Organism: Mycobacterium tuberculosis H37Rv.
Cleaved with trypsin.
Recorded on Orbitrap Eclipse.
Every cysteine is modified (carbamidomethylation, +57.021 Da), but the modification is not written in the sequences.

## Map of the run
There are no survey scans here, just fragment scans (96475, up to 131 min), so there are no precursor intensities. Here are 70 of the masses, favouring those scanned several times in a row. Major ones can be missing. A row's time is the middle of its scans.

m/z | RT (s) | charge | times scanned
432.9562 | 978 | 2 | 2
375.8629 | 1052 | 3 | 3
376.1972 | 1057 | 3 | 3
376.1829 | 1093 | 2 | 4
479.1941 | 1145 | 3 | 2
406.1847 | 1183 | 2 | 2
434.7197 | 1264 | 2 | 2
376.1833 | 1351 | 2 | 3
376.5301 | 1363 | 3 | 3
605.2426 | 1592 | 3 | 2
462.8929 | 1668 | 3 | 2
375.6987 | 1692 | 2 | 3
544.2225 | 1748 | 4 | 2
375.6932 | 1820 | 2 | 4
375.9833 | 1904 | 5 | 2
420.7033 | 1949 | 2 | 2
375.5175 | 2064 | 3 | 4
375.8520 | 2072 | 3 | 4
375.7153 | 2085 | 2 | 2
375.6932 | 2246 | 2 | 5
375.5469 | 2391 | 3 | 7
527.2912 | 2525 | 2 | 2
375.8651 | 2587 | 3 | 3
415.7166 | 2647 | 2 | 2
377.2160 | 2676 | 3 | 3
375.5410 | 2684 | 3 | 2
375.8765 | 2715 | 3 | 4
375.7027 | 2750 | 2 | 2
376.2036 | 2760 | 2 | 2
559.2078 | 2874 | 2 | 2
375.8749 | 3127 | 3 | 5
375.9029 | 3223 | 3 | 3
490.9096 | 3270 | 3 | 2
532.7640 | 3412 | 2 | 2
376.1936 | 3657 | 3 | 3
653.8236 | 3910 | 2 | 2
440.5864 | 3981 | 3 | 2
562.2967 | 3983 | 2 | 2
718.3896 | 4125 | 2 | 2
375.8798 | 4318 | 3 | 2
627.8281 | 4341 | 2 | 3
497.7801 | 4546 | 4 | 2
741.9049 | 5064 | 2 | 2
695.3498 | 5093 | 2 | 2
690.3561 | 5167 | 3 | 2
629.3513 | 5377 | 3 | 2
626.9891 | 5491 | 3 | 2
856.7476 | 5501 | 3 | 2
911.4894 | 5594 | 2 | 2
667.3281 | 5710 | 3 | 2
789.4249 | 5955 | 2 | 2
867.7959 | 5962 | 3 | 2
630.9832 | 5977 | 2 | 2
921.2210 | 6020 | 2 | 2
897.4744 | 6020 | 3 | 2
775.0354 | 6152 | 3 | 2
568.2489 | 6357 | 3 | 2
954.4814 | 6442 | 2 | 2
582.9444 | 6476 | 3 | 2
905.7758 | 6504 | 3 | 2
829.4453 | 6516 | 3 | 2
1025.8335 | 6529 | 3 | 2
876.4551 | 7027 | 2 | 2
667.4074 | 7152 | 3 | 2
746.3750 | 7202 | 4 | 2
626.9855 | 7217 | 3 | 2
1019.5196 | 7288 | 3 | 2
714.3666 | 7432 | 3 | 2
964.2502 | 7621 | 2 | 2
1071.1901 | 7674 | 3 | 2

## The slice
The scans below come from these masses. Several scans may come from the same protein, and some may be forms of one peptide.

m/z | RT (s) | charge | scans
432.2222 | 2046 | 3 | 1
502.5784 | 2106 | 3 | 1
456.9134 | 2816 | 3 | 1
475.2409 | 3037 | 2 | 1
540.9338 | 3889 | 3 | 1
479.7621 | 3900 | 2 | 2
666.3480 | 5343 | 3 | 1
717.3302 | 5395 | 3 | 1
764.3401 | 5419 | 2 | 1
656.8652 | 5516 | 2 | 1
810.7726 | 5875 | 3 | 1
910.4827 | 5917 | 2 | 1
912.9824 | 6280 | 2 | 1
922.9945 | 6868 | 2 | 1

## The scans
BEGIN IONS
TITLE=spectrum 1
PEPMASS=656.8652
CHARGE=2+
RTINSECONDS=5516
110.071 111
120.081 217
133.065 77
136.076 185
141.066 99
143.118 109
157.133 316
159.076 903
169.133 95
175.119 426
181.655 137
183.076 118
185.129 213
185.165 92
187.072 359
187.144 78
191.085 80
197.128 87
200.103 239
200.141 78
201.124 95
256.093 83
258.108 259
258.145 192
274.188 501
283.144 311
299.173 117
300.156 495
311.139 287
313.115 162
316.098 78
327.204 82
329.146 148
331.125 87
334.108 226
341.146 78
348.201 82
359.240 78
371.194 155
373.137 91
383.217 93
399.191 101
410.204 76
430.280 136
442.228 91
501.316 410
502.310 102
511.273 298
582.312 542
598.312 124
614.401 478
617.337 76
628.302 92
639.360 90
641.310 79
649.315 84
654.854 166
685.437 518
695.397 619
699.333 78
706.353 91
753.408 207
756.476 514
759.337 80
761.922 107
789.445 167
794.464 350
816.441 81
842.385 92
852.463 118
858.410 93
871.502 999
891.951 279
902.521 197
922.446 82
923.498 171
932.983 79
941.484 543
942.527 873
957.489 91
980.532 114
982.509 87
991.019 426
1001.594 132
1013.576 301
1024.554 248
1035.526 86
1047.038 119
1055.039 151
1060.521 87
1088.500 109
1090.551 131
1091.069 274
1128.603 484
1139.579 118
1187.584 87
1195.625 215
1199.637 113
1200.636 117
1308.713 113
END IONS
Interpretation: LADAADAALAAALR
Match confidence: very high
Assigned peaks:
ion	m/z
y9	871.502
y7	685.437
y8	756.476
b3	300.156
y12	1128.603
y6	614.401
y1	175.119
y5	501.316
a2	157.133
y11	1013.576
int. ADA	258.108
b2	185.129
b4	371.194
int. ADAA	329.146
y4	430.280
y13 13C	1200.636
y13	1199.637
b7	628.302
int. DAAD	373.137
b5	442.228
int. AALA	327.204
y3	359.240
b8	699.333
Likely also present: DASGIAQVVFRDPQDTEVLAQAHR (4+, m/z 656.59): b2 187.072, b4 331.125, y3 383.217, y4 511.273, y5 582.312, y6 695.397, y7 794.464, y9 1024.554, y10 1139.579

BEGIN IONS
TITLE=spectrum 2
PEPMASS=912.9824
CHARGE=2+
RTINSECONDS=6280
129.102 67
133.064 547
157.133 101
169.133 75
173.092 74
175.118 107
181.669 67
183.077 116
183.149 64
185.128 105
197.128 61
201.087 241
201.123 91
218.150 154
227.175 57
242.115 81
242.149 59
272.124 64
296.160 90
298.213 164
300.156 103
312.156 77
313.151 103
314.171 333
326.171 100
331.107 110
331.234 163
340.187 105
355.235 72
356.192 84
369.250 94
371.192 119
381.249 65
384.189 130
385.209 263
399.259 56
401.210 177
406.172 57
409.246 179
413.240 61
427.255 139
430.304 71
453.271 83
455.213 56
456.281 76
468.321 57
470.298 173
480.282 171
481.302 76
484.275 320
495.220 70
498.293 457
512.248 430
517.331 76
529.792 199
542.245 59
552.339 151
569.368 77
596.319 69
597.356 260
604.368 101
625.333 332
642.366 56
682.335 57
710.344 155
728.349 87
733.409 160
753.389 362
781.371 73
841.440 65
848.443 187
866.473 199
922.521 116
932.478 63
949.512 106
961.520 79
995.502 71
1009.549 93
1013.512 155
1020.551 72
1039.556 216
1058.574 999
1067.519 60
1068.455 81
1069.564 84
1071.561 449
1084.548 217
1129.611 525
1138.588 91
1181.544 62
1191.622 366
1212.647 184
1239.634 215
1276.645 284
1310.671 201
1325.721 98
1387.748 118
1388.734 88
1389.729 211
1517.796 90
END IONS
Interpretation: LSEALATESWYLATLR as its M+1 isotope
Match confidence: high
Assigned peaks:
ion	m/z
y10	1239.634
y11	1310.671
y7	922.521
y1	175.118
y8	1009.549
b2	201.123
y9	1138.588
b3-H2O	312.156

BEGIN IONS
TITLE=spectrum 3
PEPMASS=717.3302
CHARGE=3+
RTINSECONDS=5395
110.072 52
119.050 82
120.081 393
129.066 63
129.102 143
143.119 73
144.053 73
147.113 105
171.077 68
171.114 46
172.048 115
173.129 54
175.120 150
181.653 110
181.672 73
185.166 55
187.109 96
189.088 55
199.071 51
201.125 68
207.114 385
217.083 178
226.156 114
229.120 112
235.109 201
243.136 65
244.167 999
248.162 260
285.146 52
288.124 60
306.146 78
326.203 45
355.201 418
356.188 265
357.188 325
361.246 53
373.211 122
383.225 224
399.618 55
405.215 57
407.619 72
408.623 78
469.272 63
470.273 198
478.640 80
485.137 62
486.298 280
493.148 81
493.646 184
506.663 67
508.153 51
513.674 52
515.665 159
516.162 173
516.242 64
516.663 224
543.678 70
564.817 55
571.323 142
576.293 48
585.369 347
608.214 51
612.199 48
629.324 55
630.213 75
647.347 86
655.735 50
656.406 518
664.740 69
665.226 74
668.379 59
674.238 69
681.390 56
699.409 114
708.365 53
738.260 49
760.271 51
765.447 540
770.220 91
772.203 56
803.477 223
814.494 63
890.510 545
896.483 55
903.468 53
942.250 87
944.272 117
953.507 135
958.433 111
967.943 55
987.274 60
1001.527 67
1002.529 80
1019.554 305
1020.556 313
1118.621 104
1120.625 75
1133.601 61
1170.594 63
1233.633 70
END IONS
Interpretation: SFVECVEESEGMPGSLVHR as its M+1 isotope
Match confidence: high
Assigned peaks:
ion	m/z
y7	765.447
immonium F	120.081
a2	207.114
y7^2	383.225
b2	235.109
y1	175.120
y9	953.507
y6	668.379
y8	896.483
immonium H	110.072
y11-H2O^2	576.293

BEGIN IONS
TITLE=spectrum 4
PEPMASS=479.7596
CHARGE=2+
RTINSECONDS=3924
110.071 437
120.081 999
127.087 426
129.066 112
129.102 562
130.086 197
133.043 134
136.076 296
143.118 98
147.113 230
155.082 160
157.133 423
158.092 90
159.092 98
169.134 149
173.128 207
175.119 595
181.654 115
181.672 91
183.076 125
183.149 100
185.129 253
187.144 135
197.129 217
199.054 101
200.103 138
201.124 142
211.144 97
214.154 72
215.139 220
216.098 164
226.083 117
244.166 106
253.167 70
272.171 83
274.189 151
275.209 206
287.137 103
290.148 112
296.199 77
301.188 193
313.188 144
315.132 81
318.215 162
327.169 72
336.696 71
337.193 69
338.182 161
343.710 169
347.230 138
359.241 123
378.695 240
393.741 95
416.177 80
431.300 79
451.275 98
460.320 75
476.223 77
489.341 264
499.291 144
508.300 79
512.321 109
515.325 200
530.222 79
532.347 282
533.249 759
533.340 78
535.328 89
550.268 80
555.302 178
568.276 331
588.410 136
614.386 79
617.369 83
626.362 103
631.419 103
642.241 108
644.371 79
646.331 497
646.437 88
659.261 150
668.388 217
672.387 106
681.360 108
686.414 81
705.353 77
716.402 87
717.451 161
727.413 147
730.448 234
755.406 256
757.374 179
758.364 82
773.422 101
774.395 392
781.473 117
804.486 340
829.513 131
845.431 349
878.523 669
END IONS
Interpretation: LAQLGWDR
Match confidence: very high
Assigned peaks:
ion	m/z
y4	533.249
y1	175.119
y5	646.331
a2	157.133
y6	774.395
y7	845.431
b2	185.129
y6-H2O^2	378.695
y6-NH3	757.374
b3	313.188
y2	290.148
immonium W	159.092
y1-NH3	158.092
y3	476.223
Likely also present: AQGACTITVHPLLGSHVR (4+, m/z 480.01): b2 200.103, y2 274.189, y5 555.302, y6 668.388, y7 781.473, y8 878.523

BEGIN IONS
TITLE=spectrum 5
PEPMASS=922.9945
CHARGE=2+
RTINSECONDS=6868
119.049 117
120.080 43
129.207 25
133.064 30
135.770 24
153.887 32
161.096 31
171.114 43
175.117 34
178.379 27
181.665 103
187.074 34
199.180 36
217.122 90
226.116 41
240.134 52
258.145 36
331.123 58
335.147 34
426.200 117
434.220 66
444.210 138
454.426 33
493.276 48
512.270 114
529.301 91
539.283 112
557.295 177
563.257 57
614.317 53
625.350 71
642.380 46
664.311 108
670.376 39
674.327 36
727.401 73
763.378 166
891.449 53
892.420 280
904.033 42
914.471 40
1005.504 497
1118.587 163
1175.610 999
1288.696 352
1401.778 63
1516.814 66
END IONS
Interpretation: IGSADLLGLLEVTEVCR
Match confidence: very high
Assigned peaks:
ion	m/z
y10	1175.610
y8	1005.504
y11	1288.696
y7	892.420
b6	557.295
y6	763.378
y9	1118.587
b5	444.210
b5-H2O	426.200
b6-H2O	539.283
y5	664.311
a6	529.301
b8	727.401
y13	1516.814
y3	434.220
y12	1401.778
int. GSAD	331.123
y4	563.257
b3-H2O	240.134
a7	642.380
b2	171.114
p-NH3^2	914.471
b7	670.376
b3	258.145
y2	335.147
y1	175.117
int. AD	187.074

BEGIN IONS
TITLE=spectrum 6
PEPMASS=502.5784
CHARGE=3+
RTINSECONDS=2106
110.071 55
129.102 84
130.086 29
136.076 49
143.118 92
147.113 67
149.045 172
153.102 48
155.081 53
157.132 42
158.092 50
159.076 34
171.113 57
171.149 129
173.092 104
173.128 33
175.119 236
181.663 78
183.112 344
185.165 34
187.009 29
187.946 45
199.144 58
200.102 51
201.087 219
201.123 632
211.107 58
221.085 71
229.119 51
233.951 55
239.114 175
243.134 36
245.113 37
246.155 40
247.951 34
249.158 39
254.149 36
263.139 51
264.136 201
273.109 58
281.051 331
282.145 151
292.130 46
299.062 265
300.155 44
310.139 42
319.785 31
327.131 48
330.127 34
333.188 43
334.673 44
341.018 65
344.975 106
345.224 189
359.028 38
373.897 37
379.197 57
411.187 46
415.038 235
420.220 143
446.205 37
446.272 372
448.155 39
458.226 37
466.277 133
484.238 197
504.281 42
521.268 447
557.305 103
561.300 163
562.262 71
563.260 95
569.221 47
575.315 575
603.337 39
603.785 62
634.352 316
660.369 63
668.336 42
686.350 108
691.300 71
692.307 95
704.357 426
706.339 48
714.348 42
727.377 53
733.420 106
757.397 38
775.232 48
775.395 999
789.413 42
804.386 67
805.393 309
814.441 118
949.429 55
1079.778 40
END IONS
Interpretation: VAEASVCGEHPPPR
Match confidence: high
Assigned peaks:
ion	m/z
y1	175.119
b3-H2O	282.145
y4	466.277
a2	143.118
y11^2	603.785
b2	171.113
y8	949.429
immonium H	110.071
y1-NH3	158.092
b2-H2O	153.102
b3	300.155
y5	603.337
b5	458.226

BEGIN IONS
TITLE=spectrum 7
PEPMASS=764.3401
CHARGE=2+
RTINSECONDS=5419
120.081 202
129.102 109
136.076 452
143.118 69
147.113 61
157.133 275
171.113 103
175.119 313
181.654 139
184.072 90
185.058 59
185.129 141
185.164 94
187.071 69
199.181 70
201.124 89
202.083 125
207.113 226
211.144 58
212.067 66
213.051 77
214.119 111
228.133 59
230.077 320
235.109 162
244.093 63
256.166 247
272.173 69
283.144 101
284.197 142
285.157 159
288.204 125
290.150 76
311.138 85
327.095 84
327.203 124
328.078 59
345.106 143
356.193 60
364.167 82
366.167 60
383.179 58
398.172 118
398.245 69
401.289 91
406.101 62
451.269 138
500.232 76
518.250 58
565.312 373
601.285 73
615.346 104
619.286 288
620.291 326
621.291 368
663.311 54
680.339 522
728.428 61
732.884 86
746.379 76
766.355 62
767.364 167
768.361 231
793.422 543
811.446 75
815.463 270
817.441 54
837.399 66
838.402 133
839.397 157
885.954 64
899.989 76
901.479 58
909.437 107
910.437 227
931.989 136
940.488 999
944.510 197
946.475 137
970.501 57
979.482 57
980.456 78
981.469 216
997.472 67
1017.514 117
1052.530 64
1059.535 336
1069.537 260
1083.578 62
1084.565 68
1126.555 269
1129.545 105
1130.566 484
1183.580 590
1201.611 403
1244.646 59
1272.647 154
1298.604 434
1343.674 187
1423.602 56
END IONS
Interpretation: NDDGGEFLDNYLR
Match confidence: very high
Assigned peaks:
ion	m/z
y7	940.488
y10	1183.580
y6	793.422
y5	680.339
immonium Y	136.076
y11	1298.604
y4	565.312
b2	230.077
y1	175.119
y9	1126.555
y8	1069.537
immonium F	120.081
b3	345.106
y3	451.269
y2	288.204
a2	202.083
b3-H2O	327.095
b2-NH3	213.051
b2-H2O	212.067
int. GGE	244.093
b3-NH3	328.078
y5-NH3	663.311
Likely also present: AIAAAADEGELDLLR (2+, m/z 764.41): b2 185.129, b3 256.166, b4 327.203, b5 398.245, y3 401.289, y7 815.463, y8 944.510, y9 1059.535, y10 1130.566, y11 1201.611, y12 1272.647

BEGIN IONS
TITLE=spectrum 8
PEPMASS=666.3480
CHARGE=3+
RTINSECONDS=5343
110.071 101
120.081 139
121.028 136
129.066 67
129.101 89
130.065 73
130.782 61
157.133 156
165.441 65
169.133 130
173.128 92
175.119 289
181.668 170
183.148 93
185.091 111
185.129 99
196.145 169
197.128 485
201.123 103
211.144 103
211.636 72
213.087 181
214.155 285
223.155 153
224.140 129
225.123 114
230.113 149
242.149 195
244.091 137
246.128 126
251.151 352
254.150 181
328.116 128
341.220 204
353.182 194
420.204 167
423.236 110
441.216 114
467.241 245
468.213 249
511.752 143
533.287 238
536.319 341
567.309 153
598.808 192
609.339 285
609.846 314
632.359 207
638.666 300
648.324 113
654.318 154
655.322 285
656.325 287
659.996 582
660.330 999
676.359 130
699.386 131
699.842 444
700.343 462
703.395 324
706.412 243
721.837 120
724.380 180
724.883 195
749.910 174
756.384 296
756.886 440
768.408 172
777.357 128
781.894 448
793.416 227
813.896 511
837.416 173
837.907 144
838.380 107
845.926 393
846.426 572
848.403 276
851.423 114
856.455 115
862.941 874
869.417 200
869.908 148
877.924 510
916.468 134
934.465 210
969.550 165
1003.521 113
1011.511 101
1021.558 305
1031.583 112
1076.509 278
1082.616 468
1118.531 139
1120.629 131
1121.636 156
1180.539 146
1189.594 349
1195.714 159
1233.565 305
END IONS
Interpretation: ASLPDDDRAPAAIAVIGMGR as its M+1 isotope
Match confidence: moderate
Assigned peaks:
ion	m/z
p-NH3^3	660.330
y17^2	862.941
y15^2	756.886
y7	703.395
y1	175.119
y5	533.287
y6	632.359
b3-H2O	254.150
y4	420.204
b12	1180.539
y14^2	699.386

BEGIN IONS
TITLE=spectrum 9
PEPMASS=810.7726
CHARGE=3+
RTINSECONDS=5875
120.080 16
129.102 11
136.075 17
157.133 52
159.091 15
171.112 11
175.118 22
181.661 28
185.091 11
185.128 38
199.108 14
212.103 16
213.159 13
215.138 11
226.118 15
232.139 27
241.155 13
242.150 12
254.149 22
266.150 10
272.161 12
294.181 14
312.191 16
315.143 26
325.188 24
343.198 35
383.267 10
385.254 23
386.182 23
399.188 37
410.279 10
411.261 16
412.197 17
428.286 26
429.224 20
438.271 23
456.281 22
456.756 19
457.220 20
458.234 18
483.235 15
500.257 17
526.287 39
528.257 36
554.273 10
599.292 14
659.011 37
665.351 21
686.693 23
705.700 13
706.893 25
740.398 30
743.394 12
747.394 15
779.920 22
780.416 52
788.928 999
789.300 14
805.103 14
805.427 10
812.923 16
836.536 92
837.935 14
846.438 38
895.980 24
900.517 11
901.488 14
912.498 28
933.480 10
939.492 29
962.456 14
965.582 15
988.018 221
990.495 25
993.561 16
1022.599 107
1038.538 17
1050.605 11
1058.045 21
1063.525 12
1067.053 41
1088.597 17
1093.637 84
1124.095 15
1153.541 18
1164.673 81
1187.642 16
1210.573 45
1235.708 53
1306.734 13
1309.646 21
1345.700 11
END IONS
Interpretation: ALLGTPSVDPPLELDANLRPEGR
Match confidence: very high
Assigned peaks:
ion	m/z
y14^2	788.928
y18^2	988.018
a2	157.133
y14-NH3^2	780.416
y20^2	1067.053
y15^2	846.438
b2	185.128
int. PSVD	399.188
y13^2	740.398
y17^2	939.492
y8	912.498
y2	232.139
a5	428.286
y16^2	895.980
b5-H2O	438.271
y1	175.118
b5	456.281
y14-H2O^2	779.920
int. LGT-H2O	254.149
int. PPLELD	665.351
y20-H2O^2	1058.045
y8^2	456.756
y4	458.234
y19^2	1038.538
y15-NH3^2	837.935
int. TP	199.108
p-NH3^3	805.103
int. LGT	272.161
int. LG	171.112
int. PS	185.091
Likely also present: AGWAAAAGEPLLQPLR (2+, m/z 810.95): b3 315.143, y3 385.254, b4 386.182, b5 457.220, b6 528.257, b7 599.292, y7 836.536, y8 965.582, y9 1022.599, y10 1093.637, y11 1164.673, y12 1235.708

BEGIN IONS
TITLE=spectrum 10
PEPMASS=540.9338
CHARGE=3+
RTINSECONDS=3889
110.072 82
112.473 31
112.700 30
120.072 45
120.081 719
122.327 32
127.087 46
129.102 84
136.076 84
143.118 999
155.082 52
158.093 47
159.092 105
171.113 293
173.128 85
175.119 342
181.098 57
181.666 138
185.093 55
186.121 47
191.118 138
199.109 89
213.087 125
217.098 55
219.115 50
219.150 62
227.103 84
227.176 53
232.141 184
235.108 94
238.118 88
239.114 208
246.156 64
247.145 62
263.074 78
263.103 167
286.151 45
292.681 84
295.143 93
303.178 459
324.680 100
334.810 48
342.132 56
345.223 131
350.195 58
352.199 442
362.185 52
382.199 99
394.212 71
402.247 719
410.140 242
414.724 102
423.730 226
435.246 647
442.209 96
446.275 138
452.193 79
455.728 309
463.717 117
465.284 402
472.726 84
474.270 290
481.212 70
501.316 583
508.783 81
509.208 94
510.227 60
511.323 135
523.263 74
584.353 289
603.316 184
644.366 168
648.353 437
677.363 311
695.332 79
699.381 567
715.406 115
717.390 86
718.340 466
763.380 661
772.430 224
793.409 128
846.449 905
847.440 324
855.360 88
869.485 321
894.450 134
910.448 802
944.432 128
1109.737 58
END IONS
Interpretation: THLLPDPEDEEAVR
Match confidence: very high
Assigned peaks:
ion	m/z
y6	718.340
b3	352.199
b4	465.284
y1	175.119
b6	677.363
y4	474.270
b2	239.114
y5	603.316
y3	345.223
y8	944.432
y8-H2O^2	463.717
y8^2	472.726
immonium H	110.072
y1-NH3	158.093
Likely also present: AVFDM[Oxidation]VVAGR (2+, m/z 540.78): b2 171.113, y2 232.141, y3 303.178, y4 402.247, y5 501.316, y6 648.353, y7 763.380, y8 910.448

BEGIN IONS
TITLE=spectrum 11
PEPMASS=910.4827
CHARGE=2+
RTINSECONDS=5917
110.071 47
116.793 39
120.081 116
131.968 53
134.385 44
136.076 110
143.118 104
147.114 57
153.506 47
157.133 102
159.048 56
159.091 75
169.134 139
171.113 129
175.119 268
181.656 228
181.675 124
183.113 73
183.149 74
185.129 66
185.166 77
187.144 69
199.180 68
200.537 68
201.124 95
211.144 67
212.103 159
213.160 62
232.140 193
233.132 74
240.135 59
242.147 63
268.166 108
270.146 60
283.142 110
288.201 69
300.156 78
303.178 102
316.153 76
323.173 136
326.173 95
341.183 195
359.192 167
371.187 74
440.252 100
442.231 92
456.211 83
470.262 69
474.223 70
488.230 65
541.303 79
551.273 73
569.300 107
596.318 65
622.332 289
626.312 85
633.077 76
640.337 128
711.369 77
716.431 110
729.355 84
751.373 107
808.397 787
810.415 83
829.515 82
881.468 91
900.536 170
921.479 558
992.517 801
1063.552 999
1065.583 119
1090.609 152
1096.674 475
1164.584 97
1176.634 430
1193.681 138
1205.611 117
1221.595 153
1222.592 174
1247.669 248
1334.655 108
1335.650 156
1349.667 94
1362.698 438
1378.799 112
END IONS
Interpretation: VASTVDALAALGEGGYIGR
Match confidence: very high
Assigned peaks:
ion	m/z
y11	1063.552
y10	992.517
y8	808.397
y9	921.479
y14	1362.698
y12	1176.634
y6	622.332
y1	175.119
y13	1247.669
b4-H2O	341.183
y2	232.140
b4	359.192
b2	171.113
immonium Y	136.076
y7	751.373
a2	143.118
int. AL-CO	157.133
b5-H2O	440.252
int. TV	201.124
b10-H2O	881.468
b7-H2O	626.312
int. DAL	300.156
int. TVD	316.153
int. TV-H2O	183.113
int. AL	185.129
b3-H2O	240.135

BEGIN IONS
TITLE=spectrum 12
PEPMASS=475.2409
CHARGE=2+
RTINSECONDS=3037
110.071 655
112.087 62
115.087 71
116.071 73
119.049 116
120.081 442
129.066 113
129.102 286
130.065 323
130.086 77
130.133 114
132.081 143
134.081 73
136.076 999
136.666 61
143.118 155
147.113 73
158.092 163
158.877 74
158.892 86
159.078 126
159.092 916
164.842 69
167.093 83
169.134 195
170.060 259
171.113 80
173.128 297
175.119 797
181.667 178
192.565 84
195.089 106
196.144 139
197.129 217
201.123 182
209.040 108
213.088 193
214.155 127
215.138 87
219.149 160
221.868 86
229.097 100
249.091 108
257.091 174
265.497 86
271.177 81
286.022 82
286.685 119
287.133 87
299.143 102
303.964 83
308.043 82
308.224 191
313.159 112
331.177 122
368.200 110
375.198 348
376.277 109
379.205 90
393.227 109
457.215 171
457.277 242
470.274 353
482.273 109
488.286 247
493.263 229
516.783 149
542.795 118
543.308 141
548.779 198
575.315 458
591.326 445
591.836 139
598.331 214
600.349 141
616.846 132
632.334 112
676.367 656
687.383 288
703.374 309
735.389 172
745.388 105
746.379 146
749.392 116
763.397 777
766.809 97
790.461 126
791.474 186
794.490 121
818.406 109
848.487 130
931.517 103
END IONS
Interpretation: WSTSIAER
Match confidence: very high
Assigned peaks:
ion	m/z
immonium W	159.092
y1	175.119
y7	763.397
y6	676.367
y5	575.315
y4-H2O	470.274
y3	375.198
y4	488.286
y1-NH3	158.092
y7-NH3	746.379
y7-H2O	745.388
y2-NH3	287.133
immonium R-NH3	112.087

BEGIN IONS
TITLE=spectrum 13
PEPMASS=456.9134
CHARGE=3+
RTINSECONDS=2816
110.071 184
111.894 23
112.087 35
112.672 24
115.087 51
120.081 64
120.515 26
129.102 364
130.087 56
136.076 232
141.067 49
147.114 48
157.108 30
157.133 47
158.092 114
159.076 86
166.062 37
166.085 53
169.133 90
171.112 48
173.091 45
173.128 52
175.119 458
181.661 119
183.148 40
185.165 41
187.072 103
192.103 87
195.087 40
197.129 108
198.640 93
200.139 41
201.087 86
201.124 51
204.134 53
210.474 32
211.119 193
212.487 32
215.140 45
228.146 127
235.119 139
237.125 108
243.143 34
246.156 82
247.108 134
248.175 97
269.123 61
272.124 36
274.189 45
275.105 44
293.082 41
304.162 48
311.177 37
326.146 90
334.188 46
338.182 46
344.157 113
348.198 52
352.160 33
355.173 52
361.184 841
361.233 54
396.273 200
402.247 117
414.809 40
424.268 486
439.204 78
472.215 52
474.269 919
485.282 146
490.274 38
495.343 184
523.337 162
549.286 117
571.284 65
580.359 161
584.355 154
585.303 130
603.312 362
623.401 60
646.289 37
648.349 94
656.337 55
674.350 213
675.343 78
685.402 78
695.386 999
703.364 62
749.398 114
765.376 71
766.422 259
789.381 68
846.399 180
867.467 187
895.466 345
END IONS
Interpretation: ARPVVGDAELGER
Match confidence: very high
Assigned peaks:
ion	m/z
b7	695.386
y4	474.269
y3	361.184
b4	424.268
y1	175.119
y5	603.312
b9	895.466
b8	766.422
y6	674.350
a4	396.273
b2-NH3	211.119
a9	867.467
a5	495.343
y8	846.399
b5	523.337
b6	580.359
y5-H2O	585.303
b2	228.146
b8-NH3	749.398
y1-NH3	158.092
y3-NH3	344.157
int. PV	197.129
int. DA	187.072
int. PV-CO	169.133
int. AE	201.087
int. DA-CO	159.076
y7	789.381
y6-H2O	656.337
b7^2	348.198
y2	304.162
int. LG	171.112
int. AE-CO	173.091
int. VGD	272.124
immonium R-NH3	112.087
y1-H2O	157.108

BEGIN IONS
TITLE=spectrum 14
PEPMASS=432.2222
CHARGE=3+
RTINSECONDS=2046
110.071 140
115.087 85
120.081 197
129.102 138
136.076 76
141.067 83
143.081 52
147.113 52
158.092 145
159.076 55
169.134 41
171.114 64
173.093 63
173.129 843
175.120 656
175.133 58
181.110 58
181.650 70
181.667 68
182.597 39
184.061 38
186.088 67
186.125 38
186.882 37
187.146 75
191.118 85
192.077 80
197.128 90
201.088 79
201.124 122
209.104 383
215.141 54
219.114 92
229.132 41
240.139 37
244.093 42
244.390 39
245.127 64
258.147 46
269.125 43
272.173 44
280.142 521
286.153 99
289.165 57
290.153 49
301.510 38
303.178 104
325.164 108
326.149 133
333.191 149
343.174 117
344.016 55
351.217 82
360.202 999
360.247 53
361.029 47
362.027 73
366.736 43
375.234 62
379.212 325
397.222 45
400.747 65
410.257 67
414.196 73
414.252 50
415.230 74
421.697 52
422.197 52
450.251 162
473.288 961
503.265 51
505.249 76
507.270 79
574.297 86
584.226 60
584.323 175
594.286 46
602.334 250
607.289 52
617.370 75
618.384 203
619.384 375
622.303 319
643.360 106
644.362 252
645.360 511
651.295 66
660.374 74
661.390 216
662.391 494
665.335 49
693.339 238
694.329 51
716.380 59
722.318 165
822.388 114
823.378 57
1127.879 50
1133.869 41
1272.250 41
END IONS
Interpretation: AHAVAGDAELGQR
Match confidence: very high
Assigned peaks:
ion	m/z
y3	360.202
y4	473.288
y1	175.120
b3	280.142
b2	209.104
b4	379.212
b7	622.303
y5	602.334
b8	693.339
y5-H2O	584.323
b5	450.251
y1-NH3	158.092
immonium H	110.071
y3-NH3	343.174
b9	822.388
y2	303.178
y2-NH3	286.153
a4	351.217
int. AE	201.088
b6	507.270
int. GQ	186.088
int. AV	171.114
int. AE-CO	173.093
a2	181.110
int. AGD	244.093

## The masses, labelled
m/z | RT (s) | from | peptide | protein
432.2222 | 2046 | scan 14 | AHAVAGDAELGQR | glnE
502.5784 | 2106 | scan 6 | VAEASVCGEHPPPR | glnE
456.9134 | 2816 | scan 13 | ARPVVGDAELGER | glnE
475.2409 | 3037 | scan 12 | WSTSIAER | glnE
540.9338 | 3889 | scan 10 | THLLPDPEDEEAVR | glnE
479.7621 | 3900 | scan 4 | LAQLGWDR | glnE
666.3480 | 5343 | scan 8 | ASLPDDDRAPAAIAVIGMGR as its M+1 isotope (uncertain) | glnE, if the peptide is right
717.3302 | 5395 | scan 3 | SFVECVEESEGMPGSLVHR as its M+1 isotope | glnE
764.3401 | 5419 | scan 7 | NDDGGEFLDNYLR | glnE
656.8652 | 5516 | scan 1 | LADAADAALAAALR | glnE
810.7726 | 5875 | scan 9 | ALLGTPSVDPPLELDANLRPEGR | glnE
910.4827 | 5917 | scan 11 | VASTVDALAALGEGGYIGR | glnE
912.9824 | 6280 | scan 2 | LSEALATESWYLATLR as its M+1 isotope | glnE
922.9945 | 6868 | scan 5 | IGSADLLGLLEVTEVCR | glnE

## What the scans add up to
- Scans 1, 2, 3, 4, 5, 6, 7, 9, 10, 11, 12, 13 and 14: 13 peptides of Bifunctional glutamine synthetase adenylyltransferase/adenylyl-removing enzyme (glnE, P9WN27). These scans cover residues 30-37, 130-148, 184-211, 301-313, 385-403, 431-444, 567-582, 664-680, 751-758, 761-783, 813-825 and 967-979 of its 994 residues. Scan 8 may belong here too.